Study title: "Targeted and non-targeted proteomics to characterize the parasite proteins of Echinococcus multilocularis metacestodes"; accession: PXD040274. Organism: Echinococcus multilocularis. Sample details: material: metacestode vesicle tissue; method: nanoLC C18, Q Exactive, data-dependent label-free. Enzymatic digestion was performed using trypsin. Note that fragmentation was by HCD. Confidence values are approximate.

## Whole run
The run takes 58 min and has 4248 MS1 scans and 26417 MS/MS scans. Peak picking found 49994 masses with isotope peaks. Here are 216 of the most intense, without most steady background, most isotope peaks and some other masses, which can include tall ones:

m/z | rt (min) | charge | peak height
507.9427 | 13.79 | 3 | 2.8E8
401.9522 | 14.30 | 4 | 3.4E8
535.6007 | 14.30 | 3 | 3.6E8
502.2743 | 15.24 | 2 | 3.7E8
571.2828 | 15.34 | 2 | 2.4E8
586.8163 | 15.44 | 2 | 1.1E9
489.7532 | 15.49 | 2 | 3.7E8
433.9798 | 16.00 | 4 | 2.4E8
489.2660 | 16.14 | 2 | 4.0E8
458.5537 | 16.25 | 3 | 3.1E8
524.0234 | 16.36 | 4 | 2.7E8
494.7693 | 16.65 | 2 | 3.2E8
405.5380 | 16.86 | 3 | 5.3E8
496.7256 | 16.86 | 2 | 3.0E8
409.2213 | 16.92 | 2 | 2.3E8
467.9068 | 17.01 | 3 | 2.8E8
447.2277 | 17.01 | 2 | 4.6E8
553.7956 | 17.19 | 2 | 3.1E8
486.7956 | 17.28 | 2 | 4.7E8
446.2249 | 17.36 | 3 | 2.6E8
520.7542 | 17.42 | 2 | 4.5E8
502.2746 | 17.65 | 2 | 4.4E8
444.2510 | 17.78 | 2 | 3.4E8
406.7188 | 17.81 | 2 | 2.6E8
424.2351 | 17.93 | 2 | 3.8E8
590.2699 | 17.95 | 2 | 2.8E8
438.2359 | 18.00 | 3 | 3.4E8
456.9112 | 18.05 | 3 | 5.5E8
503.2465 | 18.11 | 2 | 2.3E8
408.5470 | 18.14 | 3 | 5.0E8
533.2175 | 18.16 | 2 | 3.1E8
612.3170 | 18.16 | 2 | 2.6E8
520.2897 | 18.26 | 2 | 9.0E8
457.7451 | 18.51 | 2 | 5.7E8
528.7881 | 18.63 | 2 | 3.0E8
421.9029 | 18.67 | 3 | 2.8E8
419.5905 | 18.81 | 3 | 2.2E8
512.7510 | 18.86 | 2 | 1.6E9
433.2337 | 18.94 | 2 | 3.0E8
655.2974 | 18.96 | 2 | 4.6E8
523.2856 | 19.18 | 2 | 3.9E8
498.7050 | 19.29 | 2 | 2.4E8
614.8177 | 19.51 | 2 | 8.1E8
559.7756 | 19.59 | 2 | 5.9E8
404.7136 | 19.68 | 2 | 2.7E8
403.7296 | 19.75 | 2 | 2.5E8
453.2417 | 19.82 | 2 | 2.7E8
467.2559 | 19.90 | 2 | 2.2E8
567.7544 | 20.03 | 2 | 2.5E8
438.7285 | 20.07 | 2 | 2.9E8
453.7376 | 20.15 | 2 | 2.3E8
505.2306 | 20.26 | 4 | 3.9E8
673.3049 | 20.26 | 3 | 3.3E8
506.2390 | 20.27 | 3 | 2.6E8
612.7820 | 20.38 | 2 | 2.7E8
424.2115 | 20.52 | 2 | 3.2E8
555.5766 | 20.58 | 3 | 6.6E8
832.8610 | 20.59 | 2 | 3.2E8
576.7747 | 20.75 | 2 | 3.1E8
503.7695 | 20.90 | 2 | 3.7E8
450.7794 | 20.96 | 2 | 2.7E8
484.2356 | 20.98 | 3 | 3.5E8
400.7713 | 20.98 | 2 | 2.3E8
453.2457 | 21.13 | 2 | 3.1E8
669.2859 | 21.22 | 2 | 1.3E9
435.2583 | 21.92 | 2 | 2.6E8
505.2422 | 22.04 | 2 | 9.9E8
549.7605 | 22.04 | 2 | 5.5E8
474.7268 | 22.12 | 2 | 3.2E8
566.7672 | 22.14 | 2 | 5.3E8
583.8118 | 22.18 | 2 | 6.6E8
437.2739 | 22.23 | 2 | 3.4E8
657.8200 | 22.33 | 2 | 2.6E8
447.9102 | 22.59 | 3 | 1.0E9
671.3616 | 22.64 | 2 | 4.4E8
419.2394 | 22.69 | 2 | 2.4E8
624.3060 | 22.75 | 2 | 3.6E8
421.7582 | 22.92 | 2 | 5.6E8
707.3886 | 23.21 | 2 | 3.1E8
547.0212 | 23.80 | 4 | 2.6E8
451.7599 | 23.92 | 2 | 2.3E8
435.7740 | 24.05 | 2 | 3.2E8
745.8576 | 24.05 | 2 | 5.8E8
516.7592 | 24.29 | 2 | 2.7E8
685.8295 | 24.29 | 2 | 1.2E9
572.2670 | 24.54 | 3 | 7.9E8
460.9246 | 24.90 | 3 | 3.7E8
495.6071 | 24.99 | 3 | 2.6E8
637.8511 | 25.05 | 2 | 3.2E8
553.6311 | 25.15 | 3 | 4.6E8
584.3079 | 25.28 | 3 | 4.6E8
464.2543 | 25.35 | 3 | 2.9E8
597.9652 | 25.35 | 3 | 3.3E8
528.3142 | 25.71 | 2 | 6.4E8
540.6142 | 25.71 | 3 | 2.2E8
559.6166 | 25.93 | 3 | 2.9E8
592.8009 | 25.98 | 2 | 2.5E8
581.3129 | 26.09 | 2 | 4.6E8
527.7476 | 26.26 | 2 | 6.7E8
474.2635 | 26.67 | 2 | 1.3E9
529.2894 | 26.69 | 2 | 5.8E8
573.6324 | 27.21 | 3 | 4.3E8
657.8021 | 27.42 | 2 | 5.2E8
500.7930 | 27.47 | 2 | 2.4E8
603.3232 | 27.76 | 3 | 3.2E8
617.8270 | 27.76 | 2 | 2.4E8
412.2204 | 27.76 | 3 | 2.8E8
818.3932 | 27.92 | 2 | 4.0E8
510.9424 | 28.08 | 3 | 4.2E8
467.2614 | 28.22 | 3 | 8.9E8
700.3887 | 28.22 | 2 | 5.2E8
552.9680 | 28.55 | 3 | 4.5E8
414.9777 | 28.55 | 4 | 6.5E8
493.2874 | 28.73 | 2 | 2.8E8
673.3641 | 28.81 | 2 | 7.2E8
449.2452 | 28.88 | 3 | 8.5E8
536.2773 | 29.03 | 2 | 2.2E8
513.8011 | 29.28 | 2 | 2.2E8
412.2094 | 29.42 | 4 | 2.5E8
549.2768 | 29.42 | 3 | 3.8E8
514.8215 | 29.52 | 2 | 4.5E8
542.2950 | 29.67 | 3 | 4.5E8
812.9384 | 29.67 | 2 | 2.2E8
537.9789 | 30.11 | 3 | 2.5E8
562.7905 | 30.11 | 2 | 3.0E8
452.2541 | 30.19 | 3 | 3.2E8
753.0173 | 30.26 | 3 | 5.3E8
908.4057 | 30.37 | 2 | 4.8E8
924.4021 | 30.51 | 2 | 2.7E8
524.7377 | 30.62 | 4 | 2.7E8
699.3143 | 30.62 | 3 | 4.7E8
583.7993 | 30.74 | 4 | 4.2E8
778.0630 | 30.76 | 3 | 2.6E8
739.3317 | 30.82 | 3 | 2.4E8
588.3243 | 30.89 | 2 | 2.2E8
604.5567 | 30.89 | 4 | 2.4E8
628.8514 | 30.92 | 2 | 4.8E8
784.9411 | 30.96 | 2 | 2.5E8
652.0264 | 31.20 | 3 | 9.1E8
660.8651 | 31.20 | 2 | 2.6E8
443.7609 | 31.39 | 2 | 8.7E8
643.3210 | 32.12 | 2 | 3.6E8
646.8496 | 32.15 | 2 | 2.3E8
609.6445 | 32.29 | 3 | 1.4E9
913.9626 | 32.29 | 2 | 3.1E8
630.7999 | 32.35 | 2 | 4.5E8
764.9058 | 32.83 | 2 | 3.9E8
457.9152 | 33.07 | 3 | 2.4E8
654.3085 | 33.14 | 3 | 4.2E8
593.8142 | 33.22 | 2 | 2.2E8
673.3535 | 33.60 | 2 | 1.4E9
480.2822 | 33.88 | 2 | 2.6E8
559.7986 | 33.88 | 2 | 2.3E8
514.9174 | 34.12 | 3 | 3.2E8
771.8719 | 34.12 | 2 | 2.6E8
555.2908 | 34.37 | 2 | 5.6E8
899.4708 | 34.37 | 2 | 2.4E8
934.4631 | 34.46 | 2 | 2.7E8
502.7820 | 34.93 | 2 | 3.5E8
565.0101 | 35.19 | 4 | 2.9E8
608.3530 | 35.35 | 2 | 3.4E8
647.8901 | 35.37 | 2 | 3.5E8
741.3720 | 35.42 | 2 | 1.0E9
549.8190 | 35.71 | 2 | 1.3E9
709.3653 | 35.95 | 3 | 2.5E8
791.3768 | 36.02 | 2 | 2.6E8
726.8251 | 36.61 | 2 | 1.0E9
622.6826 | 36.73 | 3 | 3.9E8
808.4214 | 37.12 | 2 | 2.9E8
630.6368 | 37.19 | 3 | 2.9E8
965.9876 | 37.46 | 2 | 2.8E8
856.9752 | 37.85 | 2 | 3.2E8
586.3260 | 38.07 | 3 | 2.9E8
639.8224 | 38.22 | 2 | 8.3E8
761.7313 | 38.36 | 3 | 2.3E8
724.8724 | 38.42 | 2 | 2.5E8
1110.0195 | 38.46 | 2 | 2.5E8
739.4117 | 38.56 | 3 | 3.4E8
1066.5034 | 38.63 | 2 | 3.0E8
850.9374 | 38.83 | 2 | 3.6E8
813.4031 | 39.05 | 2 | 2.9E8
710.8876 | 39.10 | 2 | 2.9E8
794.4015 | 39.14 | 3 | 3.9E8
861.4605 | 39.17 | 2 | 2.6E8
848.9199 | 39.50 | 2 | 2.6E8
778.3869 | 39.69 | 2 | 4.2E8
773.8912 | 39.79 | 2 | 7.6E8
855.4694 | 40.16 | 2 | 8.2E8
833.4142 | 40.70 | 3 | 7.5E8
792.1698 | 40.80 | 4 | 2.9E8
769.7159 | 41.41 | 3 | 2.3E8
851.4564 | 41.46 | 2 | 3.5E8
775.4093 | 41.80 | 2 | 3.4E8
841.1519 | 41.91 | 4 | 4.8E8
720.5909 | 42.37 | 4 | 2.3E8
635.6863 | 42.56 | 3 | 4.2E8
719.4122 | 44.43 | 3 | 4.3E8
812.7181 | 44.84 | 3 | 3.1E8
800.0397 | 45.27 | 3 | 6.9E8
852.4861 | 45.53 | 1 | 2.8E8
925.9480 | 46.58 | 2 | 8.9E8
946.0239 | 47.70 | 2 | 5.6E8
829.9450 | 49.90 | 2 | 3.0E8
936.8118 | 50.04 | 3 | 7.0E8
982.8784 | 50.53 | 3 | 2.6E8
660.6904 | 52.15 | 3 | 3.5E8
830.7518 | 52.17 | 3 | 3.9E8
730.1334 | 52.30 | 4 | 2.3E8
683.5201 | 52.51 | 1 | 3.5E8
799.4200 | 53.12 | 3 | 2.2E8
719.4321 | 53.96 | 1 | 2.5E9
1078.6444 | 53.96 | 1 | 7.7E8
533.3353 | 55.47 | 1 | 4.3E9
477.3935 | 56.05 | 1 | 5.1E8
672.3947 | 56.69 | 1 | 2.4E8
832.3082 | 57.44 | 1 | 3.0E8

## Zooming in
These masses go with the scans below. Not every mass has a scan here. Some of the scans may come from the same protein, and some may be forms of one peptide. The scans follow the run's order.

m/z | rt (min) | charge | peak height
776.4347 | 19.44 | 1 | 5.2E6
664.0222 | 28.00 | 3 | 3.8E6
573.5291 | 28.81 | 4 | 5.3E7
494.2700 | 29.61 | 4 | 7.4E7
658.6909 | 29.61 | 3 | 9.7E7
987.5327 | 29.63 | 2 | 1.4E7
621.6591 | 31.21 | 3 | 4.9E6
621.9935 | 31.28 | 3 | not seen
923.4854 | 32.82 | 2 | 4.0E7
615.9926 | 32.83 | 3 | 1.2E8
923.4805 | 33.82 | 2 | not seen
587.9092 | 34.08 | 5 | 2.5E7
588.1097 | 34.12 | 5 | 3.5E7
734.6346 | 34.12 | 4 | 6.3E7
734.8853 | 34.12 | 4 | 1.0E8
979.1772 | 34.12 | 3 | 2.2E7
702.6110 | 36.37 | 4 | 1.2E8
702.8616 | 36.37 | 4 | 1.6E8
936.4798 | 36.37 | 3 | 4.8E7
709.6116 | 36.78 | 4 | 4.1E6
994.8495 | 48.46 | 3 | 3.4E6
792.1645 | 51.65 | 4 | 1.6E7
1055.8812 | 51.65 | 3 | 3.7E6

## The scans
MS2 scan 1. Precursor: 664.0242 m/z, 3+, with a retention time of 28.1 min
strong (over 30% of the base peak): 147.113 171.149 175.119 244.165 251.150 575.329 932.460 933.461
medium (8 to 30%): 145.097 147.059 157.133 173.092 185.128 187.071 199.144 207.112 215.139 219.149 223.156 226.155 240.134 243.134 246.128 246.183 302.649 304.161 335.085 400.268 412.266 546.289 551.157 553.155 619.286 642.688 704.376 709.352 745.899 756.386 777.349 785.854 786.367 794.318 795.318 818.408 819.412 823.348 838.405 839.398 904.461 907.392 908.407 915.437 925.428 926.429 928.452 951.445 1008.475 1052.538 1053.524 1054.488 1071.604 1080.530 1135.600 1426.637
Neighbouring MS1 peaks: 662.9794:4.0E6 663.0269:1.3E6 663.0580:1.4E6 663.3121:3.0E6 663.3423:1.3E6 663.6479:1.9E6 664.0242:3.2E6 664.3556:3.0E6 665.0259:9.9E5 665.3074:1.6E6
Ions assigned: y1 +K at 147.11, y2 +V at 246.18, y10 at 1135.60, y14²⁺ at 745.90, b7 at 756.39, y10-CH4SO at 1071.60, b2-H2O at 240.13, prec-CH4SO³⁺ at 642.69
Likeliest peptide: KELEAQGVSGDKLEM[Oxidation]LVK
Est. probability: 90%
From: Glucose-6-phosphate isomerase (PGI, A7LKP5)

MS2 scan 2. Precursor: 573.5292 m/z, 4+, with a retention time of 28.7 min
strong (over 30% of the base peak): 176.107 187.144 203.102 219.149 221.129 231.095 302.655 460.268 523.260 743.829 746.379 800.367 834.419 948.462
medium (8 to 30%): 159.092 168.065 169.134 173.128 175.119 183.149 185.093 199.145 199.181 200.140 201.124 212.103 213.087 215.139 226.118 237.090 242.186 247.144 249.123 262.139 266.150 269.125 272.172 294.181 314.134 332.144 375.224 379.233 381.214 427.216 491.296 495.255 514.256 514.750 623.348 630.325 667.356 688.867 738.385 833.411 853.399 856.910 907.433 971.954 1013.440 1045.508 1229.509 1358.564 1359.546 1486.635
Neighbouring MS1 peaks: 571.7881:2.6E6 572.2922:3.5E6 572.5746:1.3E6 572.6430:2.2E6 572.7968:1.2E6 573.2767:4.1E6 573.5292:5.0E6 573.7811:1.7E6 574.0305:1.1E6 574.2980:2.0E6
Ions assigned: no ion series assigned
Likeliest peptide: not identified

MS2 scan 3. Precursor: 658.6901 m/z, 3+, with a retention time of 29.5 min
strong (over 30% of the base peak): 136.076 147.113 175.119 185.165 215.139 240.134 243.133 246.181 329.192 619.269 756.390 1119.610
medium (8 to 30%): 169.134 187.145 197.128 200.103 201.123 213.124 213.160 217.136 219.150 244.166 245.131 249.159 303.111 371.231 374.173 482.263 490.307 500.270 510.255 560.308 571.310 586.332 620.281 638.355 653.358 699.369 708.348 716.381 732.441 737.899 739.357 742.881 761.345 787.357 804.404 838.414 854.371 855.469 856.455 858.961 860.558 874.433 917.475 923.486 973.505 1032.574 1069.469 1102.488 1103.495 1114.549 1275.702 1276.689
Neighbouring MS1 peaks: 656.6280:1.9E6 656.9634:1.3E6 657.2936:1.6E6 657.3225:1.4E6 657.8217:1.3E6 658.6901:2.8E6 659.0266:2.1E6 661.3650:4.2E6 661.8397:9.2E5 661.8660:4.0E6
Compared with scan 1, the neutral mass is about 16.00 Da lighter. The peaks in common include that scan's b7, y1 and y2. Shifted by that mass, divided by the ion's charge: scan 1's y10 to 1119.61, y14²⁺ to 737.90.
Ions assigned: y1 +K at 147.11, y2 +V at 246.18, y4 +ML at 490.31, y6 +LE at 732.44, y9 +GDK at 1032.57, y10 +S at 1119.61, y10²⁺ at 560.31, y12 +GV at 1275.70, y12²⁺ at 638.36, y14²⁺ +AQ at 737.90, y16²⁺ +LE at 858.96, y17²⁺ +E at 923.49, b3 +KEL at 371.23, b4 +E at 500.27, b5 +A at 571.31, b6 +Q at 699.37, b7 +G at 756.39, b8 +V at 855.47, b11 +SGD at 1114.55, b14²⁺ +KLE at 742.88, b2-H2O at 240.13, b4-H2O at 482.26, b7-NH3 at 739.36, int. LV-CO at 185.17, int. AQ at 200.10, int. LV at 213.16, int. EL-CO at 215.14, int. ML-CO at 217.14, int. EL at 243.13, int. ML at 245.13, int. LEM at 374.17
Likeliest peptide: KELEAQGVSGDKLEMLVK
Est. probability: 99%
From: Glucose-6-phosphate isomerase (PGI, A7LKP5)

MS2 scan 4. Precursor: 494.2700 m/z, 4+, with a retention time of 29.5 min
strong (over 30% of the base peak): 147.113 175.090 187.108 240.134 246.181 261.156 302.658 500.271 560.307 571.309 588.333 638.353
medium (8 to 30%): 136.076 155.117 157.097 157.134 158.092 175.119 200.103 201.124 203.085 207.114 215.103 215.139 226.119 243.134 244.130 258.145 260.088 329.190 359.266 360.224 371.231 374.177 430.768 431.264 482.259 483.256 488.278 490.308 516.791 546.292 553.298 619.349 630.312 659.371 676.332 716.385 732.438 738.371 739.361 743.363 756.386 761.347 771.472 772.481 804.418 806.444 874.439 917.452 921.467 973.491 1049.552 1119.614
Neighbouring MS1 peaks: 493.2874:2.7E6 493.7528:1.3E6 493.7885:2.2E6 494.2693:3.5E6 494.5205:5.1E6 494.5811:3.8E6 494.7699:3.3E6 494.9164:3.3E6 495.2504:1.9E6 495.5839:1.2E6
The same neutral mass as scan 3, at another charge and at about the same time. Recurring here: scan 3's b7, y1, y2, y4, y6, y10, y10²⁺ and y12²⁺.
Ions assigned: y1 +K at 147.11, y2 +V at 246.18, y3 +L at 359.27, y4 +M at 490.31, y5 +E at 619.35, y6 +L at 732.44, y7²⁺ +K at 430.77, y8²⁺ +D at 488.28, y9²⁺ +G at 516.79, y10 +S at 1119.61, y10²⁺ at 560.31, y12²⁺ +GV at 638.35, b2 +KE at 258.15, b3 +L at 371.23, b4 +E at 500.27, b5 +A at 571.31, b7 +QG at 756.39, b2-H2O at 240.13, b4-H2O at 482.26, b5-H2O at 553.30, b7-H2O at 738.37, b7-NH3 at 739.36, int. GV at 157.10, int. VS at 187.11, int. AQ at 200.10, int. EL-CO at 215.14, int. EL at 243.13, int. DK at 244.13, int. SGD at 260.09, int. LEM at 374.18
Likeliest peptide: KELEAQGVSGDKLEMLVK
Est. probability: 98%
From: Glucose-6-phosphate isomerase (PGI, A7LKP5)
Likely also present: MATEKDFLDAVNK, charge 3, m/z 494.58; its peaks: b2 at 203.09, y2 at 261.16, y3 at 360.22, y4 at 431.26, y5 at 546.29, y6 at 659.37, y7 at 806.44, y8 at 921.47

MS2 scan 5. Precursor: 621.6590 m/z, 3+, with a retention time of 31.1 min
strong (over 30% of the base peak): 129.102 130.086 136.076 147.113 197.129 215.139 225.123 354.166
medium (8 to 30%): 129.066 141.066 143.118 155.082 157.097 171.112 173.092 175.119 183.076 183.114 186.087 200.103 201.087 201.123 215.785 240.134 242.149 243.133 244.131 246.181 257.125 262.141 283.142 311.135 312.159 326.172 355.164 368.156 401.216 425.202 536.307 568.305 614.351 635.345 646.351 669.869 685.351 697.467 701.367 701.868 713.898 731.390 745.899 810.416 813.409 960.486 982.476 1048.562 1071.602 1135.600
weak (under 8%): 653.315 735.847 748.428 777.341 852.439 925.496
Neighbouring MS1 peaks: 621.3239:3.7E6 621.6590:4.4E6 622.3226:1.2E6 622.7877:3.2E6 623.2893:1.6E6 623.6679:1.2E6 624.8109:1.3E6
Ions assigned: y1 +K at 147.11, y2 +V at 246.18, y5 +EM[Oxidation]L at 635.35, y6 +L at 748.43, y9 +GDK at 1048.56, y10 +S at 1135.60, y10²⁺ at 568.31, y12²⁺ +GV at 646.35, y14²⁺ +AQ at 745.90, y15²⁺ +E at 810.42, b2 +EL at 243.13, y1-H2O at 129.10, y1-NH3 at 130.09, y10-CH4SO at 1071.60, y10-CH4SO²⁺ at 536.31, y12-CH4SO²⁺ at 614.35, y13-H2O²⁺ at 701.37, y13-NH3²⁺ at 701.87, y14-CH4SO²⁺ at 713.90, b2-H2O at 225.12, b3-H2O at 354.17, b4-H2O at 425.20, a2 at 215.14, int. GVS at 244.13, int. AQG at 257.13
Likeliest peptide: ELEAQGVSGDKLEM[Oxidation]LVK with an M+1 precursor
Est. probability: 99%
From: Glucose-6-phosphate isomerase (PGI, A7LKP5)

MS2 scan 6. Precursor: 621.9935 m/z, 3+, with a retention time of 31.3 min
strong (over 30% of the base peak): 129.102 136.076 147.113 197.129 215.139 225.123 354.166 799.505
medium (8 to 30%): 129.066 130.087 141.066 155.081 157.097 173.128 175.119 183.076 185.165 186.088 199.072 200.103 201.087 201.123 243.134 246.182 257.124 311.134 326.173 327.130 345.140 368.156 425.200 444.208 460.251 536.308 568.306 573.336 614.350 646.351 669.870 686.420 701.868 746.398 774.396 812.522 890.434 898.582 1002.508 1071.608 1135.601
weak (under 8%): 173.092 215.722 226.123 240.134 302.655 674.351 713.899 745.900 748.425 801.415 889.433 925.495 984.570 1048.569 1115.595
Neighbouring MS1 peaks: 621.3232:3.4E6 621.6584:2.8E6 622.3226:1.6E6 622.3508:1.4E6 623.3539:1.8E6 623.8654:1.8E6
Ions assigned: y1 +K at 147.11, y2 +V at 246.18, y6 at 748.43, y9 +GDK at 1048.57, y10 +S at 1135.60, y10²⁺ at 568.31, y12²⁺ +GV at 646.35, y14²⁺ +AQ at 745.90, b2 +EL at 243.13, y1-H2O at 129.10, y1-NH3 at 130.09, y7-CH4SO at 812.52, y9-CH4SO at 984.57, y10-CH4SO at 1071.61, y10-CH4SO²⁺ at 536.31, y12-CH4SO²⁺ at 614.35, y13-NH3²⁺ at 701.87, y14-CH4SO²⁺ at 713.90, y15-H2O²⁺ at 801.42, b2-H2O at 225.12, b3-H2O at 354.17, b4-H2O at 425.20, a2 at 215.14, int. AQG at 257.12, y14²⁺ 13C at 746.40
Likeliest peptide: ELEAQGVSGDKLEM[Oxidation]LVK with an M+2 precursor
Est. probability: 99%
From: Glucose-6-phosphate isomerase (PGI, A7LKP5)

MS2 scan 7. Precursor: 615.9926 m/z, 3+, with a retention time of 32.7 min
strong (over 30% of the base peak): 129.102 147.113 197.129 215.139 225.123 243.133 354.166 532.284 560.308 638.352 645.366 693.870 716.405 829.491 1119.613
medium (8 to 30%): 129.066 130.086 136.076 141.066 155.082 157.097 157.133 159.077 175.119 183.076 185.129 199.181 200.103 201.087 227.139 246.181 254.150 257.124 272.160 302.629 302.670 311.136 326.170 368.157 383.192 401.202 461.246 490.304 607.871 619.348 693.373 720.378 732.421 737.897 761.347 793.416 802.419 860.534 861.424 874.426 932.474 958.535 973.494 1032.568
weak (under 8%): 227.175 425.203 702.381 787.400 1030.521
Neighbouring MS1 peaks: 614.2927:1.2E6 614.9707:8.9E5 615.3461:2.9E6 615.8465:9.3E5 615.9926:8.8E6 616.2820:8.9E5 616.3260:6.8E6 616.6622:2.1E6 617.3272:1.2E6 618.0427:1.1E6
Relative to scan 3, this peptide measures about 128.09 Da lighter. The peaks in common include scan 3's y1, y2, y4, y9, y10, y10²⁺, y12²⁺ and y14²⁺. Shifted by that mass: scan 3's b3 to 243.13 (b2 here).
Ions assigned: y1 +K at 147.11, y2 +V at 246.18, y4 +ML at 490.30, y5 +E at 619.35, y7 +KL at 860.53, y9 +GD at 1032.57, y10 +S at 1119.61, y10²⁺ at 560.31, y12²⁺ +GV at 638.35, y13²⁺ +Q at 702.38, y14²⁺ +A at 737.90, y15²⁺ +E at 802.42, b2 +EL at 243.13, y1-H2O at 129.10, y1-NH3 at 130.09, y8-NH3 at 958.54, y13-H2O²⁺ at 693.37, y13-NH3²⁺ at 693.87, y15-H2O²⁺ at 793.42, b2-H2O at 225.12, b3-H2O at 354.17, b4-H2O at 425.20, a2 at 215.14, int. GV at 157.10, int. EA-H2O at 183.08, int. AQ at 200.10, int. EA at 201.09, int. AQG at 257.12
Likeliest peptide: ELEAQGVSGDKLEMLVK
Est. probability: 99%
From: Glucose-6-phosphate isomerase (PGI, A7LKP5)

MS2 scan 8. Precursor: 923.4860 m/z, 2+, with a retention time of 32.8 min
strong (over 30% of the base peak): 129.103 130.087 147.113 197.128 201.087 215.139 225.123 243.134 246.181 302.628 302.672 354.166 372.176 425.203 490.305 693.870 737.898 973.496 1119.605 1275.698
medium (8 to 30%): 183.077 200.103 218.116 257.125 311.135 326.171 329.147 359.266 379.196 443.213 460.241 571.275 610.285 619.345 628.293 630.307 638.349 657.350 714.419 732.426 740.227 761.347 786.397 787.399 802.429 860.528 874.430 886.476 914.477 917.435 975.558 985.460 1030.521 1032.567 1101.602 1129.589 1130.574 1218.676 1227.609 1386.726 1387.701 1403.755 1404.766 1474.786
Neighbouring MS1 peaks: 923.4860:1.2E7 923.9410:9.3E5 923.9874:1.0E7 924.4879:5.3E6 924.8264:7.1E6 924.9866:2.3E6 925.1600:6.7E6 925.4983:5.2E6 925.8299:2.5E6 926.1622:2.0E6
The same neutral mass as scan 7, in a different charge state and at about the same time. Recurring here: that scan's y4, y5, y7, y9, y10, y12²⁺, y14²⁺ and y15²⁺.
Ions assigned: y1 +K at 147.11, y2 +V at 246.18, y3 +L at 359.27, y4 +M at 490.31, y5 +E at 619.35, y6 +L at 732.43, y7 +K at 860.53, y8 +D at 975.56, y9 +G at 1032.57, y10 +S at 1119.61, y11 +V at 1218.68, y12 +G at 1275.70, y12²⁺ at 638.35, y13 +Q at 1403.76, y14 +A at 1474.79, y14²⁺ at 737.90, y15²⁺ +E at 802.43, b2 +EL at 243.13, b3 +E at 372.18, b4 +A at 443.21, b5 +Q at 571.28, b6 +G at 628.29, b12 at 1227.61, y1-H2O at 129.10, y1-NH3 at 130.09, y6-H2O at 714.42, y10-H2O at 1101.60, y13-NH3 at 1386.73, y13-NH3²⁺ at 693.87, b2-H2O at 225.12, b3-H2O at 354.17, b4-H2O at 425.20, b6-H2O at 610.29, a2 at 215.14, prec-H2O²⁺ at 914.48, int. EA-H2O at 183.08, int. AQ at 200.10, int. EA at 201.09, int. AQG at 257.13, int. EAQ-H2O at 311.14, int. EAQ at 329.15, y13 13C at 1404.77
Likeliest peptide: ELEAQGVSGDKLEMLVK
Est. probability: 99%
From: Glucose-6-phosphate isomerase (PGI, A7LKP5)

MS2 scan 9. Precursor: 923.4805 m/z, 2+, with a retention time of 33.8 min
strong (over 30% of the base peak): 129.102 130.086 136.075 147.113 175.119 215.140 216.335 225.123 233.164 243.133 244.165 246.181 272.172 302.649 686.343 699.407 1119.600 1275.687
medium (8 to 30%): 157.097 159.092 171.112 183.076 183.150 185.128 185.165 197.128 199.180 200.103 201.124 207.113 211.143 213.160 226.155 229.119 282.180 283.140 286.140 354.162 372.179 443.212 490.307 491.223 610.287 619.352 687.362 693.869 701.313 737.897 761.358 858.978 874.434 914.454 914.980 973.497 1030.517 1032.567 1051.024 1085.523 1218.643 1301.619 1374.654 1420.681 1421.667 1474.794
Same neutral mass as scan 7, in a different charge state. Shared peaks include that scan's b2, y1, y2, y4, y5, y9, y10 and y14²⁺.
Ions assigned: y1 +K at 147.11, y2 +V at 246.18, y4 +ML at 490.31, y5 +E at 619.35, y9 at 1032.57, y10 +S at 1119.60, y12 +GV at 1275.69, y14 +AQ at 1474.79, y14²⁺ at 737.90, y16²⁺ +LE at 858.98, b2 +EL at 243.13, b3 +E at 372.18, b4 +A at 443.21, y1-H2O at 129.10, y1-NH3 at 130.09, y13-NH3²⁺ at 693.87, b2-H2O at 225.12, b3-H2O at 354.16, b6-H2O at 610.29, a2 at 215.14, prec-NH3²⁺ at 914.98
Likeliest peptide: ELEAQGVSGDKLEMLVK
Est. probability: 90%
From: Glucose-6-phosphate isomerase (PGI, A7LKP5)

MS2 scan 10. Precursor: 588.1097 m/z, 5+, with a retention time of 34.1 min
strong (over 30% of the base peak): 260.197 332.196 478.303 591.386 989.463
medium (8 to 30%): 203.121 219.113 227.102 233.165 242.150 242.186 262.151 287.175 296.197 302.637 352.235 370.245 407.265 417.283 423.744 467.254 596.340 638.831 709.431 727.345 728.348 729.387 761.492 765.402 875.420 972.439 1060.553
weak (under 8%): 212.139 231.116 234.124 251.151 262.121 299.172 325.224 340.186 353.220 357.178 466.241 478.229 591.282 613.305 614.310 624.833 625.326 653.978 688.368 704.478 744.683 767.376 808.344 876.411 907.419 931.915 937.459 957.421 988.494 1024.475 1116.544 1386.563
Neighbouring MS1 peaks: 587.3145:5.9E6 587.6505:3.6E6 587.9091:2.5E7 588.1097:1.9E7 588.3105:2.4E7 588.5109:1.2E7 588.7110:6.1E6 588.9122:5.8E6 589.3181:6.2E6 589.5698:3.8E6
Ions assigned: y2 +IK at 260.20, y3 +F at 407.27, y4 +A at 478.30, y5 +I at 591.39, y5²⁺ at 296.20, y7 +GL at 761.49, y18³⁺ at 625.33, b2 +KL at 242.19, b3 +Q at 370.25, b5 +PE at 596.34, b6 +I at 709.43, b7²⁺ +H at 423.74, b11²⁺ at 638.83, b12²⁺ +V at 688.37, b18³⁺ at 653.98, b21³⁺ +TNG at 744.68, b3-H2O at 352.24, b3-NH3 at 353.22, int. AF at 219.11, int. PE at 227.10, int. LQ at 242.15, int. IH at 251.15, int. IAF at 332.20, int. PEI at 340.19
Likeliest peptide: KLQPEIHSEDVVTSHDGSTNGLIAFIK with an M+1 precursor
Est. probability: 95%
From: Glucose-6-phosphate isomerase (PGI, A7LKP5)

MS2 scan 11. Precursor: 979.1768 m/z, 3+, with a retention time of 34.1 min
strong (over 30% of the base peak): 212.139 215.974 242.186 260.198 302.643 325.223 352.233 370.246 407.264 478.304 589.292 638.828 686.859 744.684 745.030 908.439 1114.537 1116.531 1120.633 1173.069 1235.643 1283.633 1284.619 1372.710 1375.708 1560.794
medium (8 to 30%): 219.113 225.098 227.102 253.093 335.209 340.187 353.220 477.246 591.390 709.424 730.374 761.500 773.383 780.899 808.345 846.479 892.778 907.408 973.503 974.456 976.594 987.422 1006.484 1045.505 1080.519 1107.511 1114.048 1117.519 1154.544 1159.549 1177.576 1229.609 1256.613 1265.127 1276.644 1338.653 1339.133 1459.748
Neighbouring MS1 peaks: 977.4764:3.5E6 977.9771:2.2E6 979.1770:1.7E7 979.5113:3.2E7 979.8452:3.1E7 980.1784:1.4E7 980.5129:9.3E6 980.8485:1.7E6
Ions assigned: y2 +IK at 260.20, y3 +F at 407.26, y4 +A at 478.30, y5 +I at 591.39, y7 +GL at 761.50, y9 +TN at 976.59, y11 +GS at 1120.63, y12 +D at 1235.64, y13 +H at 1372.71, y13²⁺ at 686.86, y14 +S at 1459.75, y14²⁺ at 730.37, y15 +T at 1560.79, y15²⁺ at 780.90, y20²⁺ at 1045.51, y21²⁺ +H at 1114.05, y24²⁺ +PEI at 1283.63, b2 +KL at 242.19, b3 +Q at 370.25, b6 +PEI at 709.42, b7 +H at 846.48, b10 +SED at 1177.58, b10²⁺ at 589.29, b11 +V at 1276.64, b11²⁺ at 638.83, b12 +V at 1375.71, b16²⁺ at 908.44, b21²⁺ at 1116.53, b22²⁺ +L at 1173.07, b23²⁺ +I at 1229.61, b24²⁺ +A at 1265.13, b25²⁺ +F at 1338.65, y25-NH3²⁺ at 1339.13, b3-H2O at 352.23, b3-NH3 at 353.22, b21-H2O²⁺ at 1107.51, b24-NH3²⁺ at 1256.61, prec-NH3³⁺ at 973.50, int. AF at 219.11, int. HS at 225.10, int. PE at 227.10, int. HD at 253.09, int. PEI at 340.19, int. PEIH at 477.25
Likeliest peptide: KLQPEIHSEDVVTSHDGSTNGLIAFIK
Est. probability: 99%
From: Glucose-6-phosphate isomerase (PGI, A7LKP5)

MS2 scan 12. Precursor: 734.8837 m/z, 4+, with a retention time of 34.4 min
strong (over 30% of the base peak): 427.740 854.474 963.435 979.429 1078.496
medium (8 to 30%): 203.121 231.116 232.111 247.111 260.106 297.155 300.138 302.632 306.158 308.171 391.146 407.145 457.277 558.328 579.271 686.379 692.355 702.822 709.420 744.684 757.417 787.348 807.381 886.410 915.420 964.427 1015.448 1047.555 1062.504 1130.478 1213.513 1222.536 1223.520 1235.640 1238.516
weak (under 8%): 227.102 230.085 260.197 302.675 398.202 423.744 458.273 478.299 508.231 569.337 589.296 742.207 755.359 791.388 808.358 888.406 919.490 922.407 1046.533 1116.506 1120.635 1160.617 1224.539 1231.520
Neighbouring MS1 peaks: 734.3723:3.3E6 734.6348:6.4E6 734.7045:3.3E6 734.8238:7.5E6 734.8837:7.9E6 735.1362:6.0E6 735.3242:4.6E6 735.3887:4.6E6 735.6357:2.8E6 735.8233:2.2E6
Ions assigned: y2 +IK at 260.20, y4 +AF at 478.30, y11 at 1120.64, y12 +D at 1235.64, b6 at 709.42, b7²⁺ +H at 423.74, b10²⁺ +SED at 589.30, b21³⁺ at 744.68
Likeliest peptide: KLQPEIHSEDVVTSHDGSTNGLIAFIK with an M+1 precursor
Est. probability: 75%
Competing matches: other (prob. 25%)
From: Glucose-6-phosphate isomerase (PGI, A7LKP5), if the peptide is right

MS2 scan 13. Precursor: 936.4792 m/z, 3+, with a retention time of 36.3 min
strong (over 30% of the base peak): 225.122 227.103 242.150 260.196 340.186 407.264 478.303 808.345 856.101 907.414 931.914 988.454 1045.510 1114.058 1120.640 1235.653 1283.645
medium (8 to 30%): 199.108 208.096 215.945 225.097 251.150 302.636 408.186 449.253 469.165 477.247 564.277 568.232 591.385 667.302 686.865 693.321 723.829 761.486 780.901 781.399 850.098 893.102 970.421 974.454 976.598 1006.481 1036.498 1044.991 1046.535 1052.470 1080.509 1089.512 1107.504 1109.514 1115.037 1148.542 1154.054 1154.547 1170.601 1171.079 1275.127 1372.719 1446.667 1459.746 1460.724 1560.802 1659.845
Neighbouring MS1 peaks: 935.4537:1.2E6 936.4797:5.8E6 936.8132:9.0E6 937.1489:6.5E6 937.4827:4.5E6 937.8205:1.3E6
Relative to scan 11, the neutral mass is about 128.09 Da lighter. Shared peaks include that scan's y13, y13²⁺, y14, y15, y15²⁺, y20²⁺, y21²⁺ and y24²⁺. Shifted by that mass, divided by the ion's charge: that scan's b3 to 242.15 (b2 here), b11 to 1148.54 (b10 here), b21²⁺ to 1052.47 (b20²⁺ here).
Ions assigned: y2 +IK at 260.20, y3 +F at 407.26, y4 +A at 478.30, y5 +I at 591.39, y7 +GL at 761.49, y9 +TN at 976.60, y11 +GS at 1120.64, y12 +D at 1235.65, y13 +H at 1372.72, y13²⁺ at 686.87, y14 +S at 1459.75, y15 +T at 1560.80, y15²⁺ at 780.90, y16 +V at 1659.85, y20²⁺ at 1045.51, y21²⁺ +H at 1114.06, y22²⁺ +I at 1170.60, y24²⁺ +PE at 1283.65, y24³⁺ at 856.10, b2 +LQ at 242.15, b10 at 1148.54, b20²⁺ at 1052.47, y20-H2O²⁺ at 1036.50, y24-NH3²⁺ at 1275.13, b2-NH3 at 225.12, b17-H2O²⁺ at 907.41, int. PE-CO at 199.11, int. HS at 225.10, int. PE at 227.10, int. IH at 251.15, int. PEI at 340.19, int. HSED at 469.17, int. PEIH at 477.25, int. PEIHS at 564.28, int. PEIHSE at 693.32, y15²⁺ 13C at 781.40
Likeliest peptide: LQPEIHSEDVVTSHDGSTNGLIAFIK
Est. probability: 99%
From: Glucose-6-phosphate isomerase (PGI, A7LKP5)

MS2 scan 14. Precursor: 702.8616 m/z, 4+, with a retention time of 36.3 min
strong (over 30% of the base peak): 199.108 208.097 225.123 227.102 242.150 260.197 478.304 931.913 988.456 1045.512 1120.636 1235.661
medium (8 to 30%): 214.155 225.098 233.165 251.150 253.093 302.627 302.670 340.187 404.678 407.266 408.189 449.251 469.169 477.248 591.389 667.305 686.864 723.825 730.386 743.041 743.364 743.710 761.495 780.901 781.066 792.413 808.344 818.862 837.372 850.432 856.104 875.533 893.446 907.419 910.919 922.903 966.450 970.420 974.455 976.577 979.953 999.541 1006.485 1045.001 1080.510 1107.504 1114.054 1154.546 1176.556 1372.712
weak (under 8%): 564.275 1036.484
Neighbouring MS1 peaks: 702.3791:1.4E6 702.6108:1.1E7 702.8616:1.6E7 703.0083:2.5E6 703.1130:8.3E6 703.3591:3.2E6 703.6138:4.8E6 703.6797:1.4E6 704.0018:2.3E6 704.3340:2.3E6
Ions assigned: y2 +IK at 260.20, y3 +F at 407.27, y4 +A at 478.30, y5 +I at 591.39, y7 +GL at 761.50, y8 +N at 875.53, y9 +T at 976.58, y11 +GS at 1120.64, y12 +D at 1235.66, y13 +H at 1372.71, y13²⁺ at 686.86, y14²⁺ +S at 730.39, y15²⁺ +T at 780.90, y20²⁺ at 1045.51, y21²⁺ +H at 1114.05, y21³⁺ at 743.04, y24³⁺ +PEI at 856.10, b2 +LQ at 242.15, b2-NH3 at 225.12, b17-H2O²⁺ at 907.42, a2 at 214.16, int. PE-CO at 199.11, int. HS at 225.10, int. PE at 227.10, int. IH at 251.15, int. HD at 253.09, int. PEI at 340.19, int. HSED at 469.17, int. PEIH at 477.25, int. PEIHS at 564.28
Likeliest peptide: LQPEIHSEDVVTSHDGSTNGLIAFIK with an M+1 precursor
Est. probability: 99%
From: Glucose-6-phosphate isomerase (PGI, A7LKP5)

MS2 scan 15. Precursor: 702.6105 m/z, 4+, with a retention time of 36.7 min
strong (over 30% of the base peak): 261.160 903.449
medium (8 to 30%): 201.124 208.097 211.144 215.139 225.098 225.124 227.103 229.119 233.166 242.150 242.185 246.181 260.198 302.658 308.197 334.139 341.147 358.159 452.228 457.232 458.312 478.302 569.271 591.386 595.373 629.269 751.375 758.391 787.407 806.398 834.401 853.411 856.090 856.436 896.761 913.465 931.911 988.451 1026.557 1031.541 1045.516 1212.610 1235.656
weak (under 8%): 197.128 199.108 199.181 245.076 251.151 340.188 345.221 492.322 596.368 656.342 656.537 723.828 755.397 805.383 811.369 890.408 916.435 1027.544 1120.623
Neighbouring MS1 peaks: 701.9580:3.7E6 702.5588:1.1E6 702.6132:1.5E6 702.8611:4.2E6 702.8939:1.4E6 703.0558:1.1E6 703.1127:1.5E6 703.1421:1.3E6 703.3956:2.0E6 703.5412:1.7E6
Same neutral mass as scan 13, at another charge and at about the same time. The peaks in common include that scan's b2, y2, y4, y5, y11, y12, y20²⁺ and y24³⁺.
Ions assigned: y2 +IK at 260.20, y4 +AF at 478.30, y5 +I at 591.39, y11 at 1120.62, y12 +D at 1235.66, y20²⁺ at 1045.52, y24³⁺ at 856.09, b2 +LQ at 242.15, b17²⁺ at 916.44, y2-H2O at 242.19, b2-NH3 at 225.12, b7-H2O at 787.41
Likeliest peptide: LQPEIHSEDVVTSHDGSTNGLIAFIK
Est. probability: 90%
From: Glucose-6-phosphate isomerase (PGI, A7LKP5)

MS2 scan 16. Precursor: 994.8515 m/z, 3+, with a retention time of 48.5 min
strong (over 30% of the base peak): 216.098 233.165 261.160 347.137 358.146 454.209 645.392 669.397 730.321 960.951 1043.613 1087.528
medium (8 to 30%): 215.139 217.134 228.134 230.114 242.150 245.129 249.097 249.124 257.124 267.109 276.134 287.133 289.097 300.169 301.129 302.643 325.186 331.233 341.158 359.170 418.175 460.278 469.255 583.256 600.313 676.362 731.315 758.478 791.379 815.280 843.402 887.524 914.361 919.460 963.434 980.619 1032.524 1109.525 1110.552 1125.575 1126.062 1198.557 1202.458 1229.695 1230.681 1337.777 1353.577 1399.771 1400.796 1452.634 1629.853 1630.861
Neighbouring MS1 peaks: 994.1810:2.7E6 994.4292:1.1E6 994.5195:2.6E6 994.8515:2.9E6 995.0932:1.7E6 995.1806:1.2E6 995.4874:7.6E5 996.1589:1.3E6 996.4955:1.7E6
Ions assigned: y3 +LAK at 331.23, y4 +E at 460.28, y6 +GK at 645.39, y7 +L at 758.48, y8 +E at 887.52, y10 +GV at 1043.61, y11 +W at 1229.70, y18²⁺ at 1032.52, y19²⁺ +W at 1125.58, b2 +IF at 261.16, b6-H2O at 600.31, a2 at 233.17, int. GAI at 242.15, int. QGA at 257.12
Likeliest peptide: IFTQGAIWNINSYDQWGVELGKELAK with an M+2 precursor
Est. probability: 85%
Competing matches: other (prob. 15%)
From: Glucose-6-phosphate isomerase (PGI, A7LKP5)

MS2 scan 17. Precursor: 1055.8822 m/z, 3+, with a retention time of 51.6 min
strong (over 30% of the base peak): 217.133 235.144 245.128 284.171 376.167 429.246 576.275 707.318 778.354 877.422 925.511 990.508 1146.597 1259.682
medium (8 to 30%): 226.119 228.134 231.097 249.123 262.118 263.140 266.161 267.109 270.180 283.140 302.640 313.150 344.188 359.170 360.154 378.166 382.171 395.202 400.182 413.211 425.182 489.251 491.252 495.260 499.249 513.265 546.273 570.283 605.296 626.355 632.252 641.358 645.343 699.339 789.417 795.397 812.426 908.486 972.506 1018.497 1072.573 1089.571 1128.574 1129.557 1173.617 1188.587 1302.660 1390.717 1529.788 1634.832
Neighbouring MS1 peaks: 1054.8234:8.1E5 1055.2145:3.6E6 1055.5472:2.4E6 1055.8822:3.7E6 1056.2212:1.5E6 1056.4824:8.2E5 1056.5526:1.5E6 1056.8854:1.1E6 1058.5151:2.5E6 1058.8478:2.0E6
Ions assigned: y2 +HK at 284.17, y3 +E at 413.21, y4 +Y at 576.28, y5 +M at 707.32, y6 +A at 778.35, y7 +V at 877.42, y8 +I at 990.51, y9 +V at 1089.57, y10 +G at 1146.60, y11 +L at 1259.68, y12 +M at 1390.72, y14 +PF at 1634.83, b7 at 699.34, b8 +I at 812.43, b9 +I at 925.51, b10 +F at 1072.57, b11 +T at 1173.62, b12 +E at 1302.66, b14 +LN at 1529.79, y2-H2O at 266.16, y3-H2O at 395.20, y8-H2O at 972.51, y10-H2O at 1128.57, y10-NH3 at 1129.56, b3-NH3 at 283.14, b8-NH3 at 795.40, b9-NH3 at 908.49, int. PF-CO at 217.13, int. LN at 228.13, int. TE at 231.10, int. PF at 245.13, int. FT at 249.12, int. EH at 267.11, int. LGV at 270.18, int. PTN at 313.15, int. NPF at 359.17, int. FTE-H2O at 360.15, int. PFM at 376.17, int. FTE at 378.17, int. PTNS at 400.18, int. PFML at 489.25, int. PTNSI at 513.27, int. PFMLG at 546.27, int. PFMLGV at 645.34
Likeliest peptide: GNKPTNSIIFTELNPFMLGVIVAMYEHK with an M+2 precursor
Est. probability: 98%
From: Glucose-6-phosphate isomerase (PGI, A7LKP5)

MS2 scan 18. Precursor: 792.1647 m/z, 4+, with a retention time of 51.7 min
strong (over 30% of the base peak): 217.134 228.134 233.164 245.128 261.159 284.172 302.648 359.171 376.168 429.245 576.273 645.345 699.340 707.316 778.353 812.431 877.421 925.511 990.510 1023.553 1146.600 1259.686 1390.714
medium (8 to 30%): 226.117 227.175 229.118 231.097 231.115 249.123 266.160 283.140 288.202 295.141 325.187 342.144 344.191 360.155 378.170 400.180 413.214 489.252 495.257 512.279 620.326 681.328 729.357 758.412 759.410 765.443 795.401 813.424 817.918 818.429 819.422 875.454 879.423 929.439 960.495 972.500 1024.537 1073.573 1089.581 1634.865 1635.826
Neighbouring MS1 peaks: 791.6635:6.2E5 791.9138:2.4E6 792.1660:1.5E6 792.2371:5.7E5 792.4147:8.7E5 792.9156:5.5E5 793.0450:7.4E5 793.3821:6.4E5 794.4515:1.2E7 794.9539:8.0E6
Ions assigned: y2 +HK at 284.17, y3 +E at 413.21, y4 +Y at 576.27, y5 +M at 707.32, y6 +A at 778.35, y7 +V at 877.42, y8 +I at 990.51, y9 +V at 1089.58, y10 +G at 1146.60, y11 +L at 1259.69, y12 +M at 1390.71, y14 +PF at 1634.87, y14²⁺ at 817.92, b7 at 699.34, b8 +I at 812.43, b9 +I at 925.51, y2-H2O at 266.16, y8-H2O at 972.50, b3-NH3 at 283.14, b7-H2O at 681.33, b8-NH3 at 795.40, int. PF-CO at 217.13, int. II at 227.18, int. LN at 228.13, int. TE at 231.10, int. IF-CO at 233.16, int. PF at 245.13, int. FT at 249.12, int. IF at 261.16, int. LNP at 325.19, int. NPF at 359.17, int. PFM at 376.17, int. PTNS at 400.18, int. PFML at 489.25, int. PFMLGV at 645.35
Likeliest peptide: GNKPTNSIIFTELNPFMLGVIVAMYEHK with an M+2 precursor
Est. probability: 90%
Competing matches: GNKPTNSIIFTELN[Deamidated]PFMLGVIVAMYEHK with an M+1 precursor (prob. 5%)
Deamidation and a 13C precursor both add about 1 Da.
From: Glucose-6-phosphate isomerase (PGI, A7LKP5)

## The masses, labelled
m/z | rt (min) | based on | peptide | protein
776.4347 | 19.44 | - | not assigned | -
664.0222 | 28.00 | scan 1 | KELEAQGVSGDKLEM[Oxidation]LVK | PGI
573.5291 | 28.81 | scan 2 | not assigned | -
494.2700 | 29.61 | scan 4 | KELEAQGVSGDKLEMLVK | PGI
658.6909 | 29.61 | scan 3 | KELEAQGVSGDKLEMLVK | PGI
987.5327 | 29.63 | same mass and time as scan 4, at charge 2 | KELEAQGVSGDKLEMLVK | PGI
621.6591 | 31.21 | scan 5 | ELEAQGVSGDKLEM[Oxidation]LVK with an M+1 precursor | PGI
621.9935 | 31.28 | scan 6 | ELEAQGVSGDKLEM[Oxidation]LVK with an M+2 precursor | PGI
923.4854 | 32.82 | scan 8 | ELEAQGVSGDKLEMLVK | PGI
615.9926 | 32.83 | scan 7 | ELEAQGVSGDKLEMLVK | PGI
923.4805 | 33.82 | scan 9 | ELEAQGVSGDKLEMLVK | PGI
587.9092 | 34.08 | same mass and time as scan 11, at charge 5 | KLQPEIHSEDVVTSHDGSTNGLIAFIK | PGI
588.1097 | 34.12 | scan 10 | KLQPEIHSEDVVTSHDGSTNGLIAFIK with an M+1 precursor | PGI
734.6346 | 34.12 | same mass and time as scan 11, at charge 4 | KLQPEIHSEDVVTSHDGSTNGLIAFIK | PGI
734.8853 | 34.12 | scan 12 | KLQPEIHSEDVVTSHDGSTNGLIAFIK with an M+1 precursor (uncertain) | PGI, if the peptide is right
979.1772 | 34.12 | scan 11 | KLQPEIHSEDVVTSHDGSTNGLIAFIK | PGI
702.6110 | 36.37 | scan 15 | LQPEIHSEDVVTSHDGSTNGLIAFIK | PGI
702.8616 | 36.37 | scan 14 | LQPEIHSEDVVTSHDGSTNGLIAFIK with an M+1 precursor | PGI
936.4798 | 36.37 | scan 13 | LQPEIHSEDVVTSHDGSTNGLIAFIK | PGI
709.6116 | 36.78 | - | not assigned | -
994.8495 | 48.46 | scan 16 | IFTQGAIWNINSYDQWGVELGKELAK with an M+2 precursor | PGI
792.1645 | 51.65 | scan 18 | GNKPTNSIIFTELNPFMLGVIVAMYEHK with an M+2 precursor | PGI
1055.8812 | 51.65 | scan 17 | GNKPTNSIIFTELNPFMLGVIVAMYEHK with an M+2 precursor | PGI

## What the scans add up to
- Scans 1, 3, 4, 5, 6, 7, 8, 9, 10, 11, 13, 14, 15, 16, 17 and 18: 6 peptides of Glucose-6-phosphate isomerase (PGI, A7LKP5). These scans cover residues 438-455 and 461-541 of its 547 residues. Scan 12 may belong here too.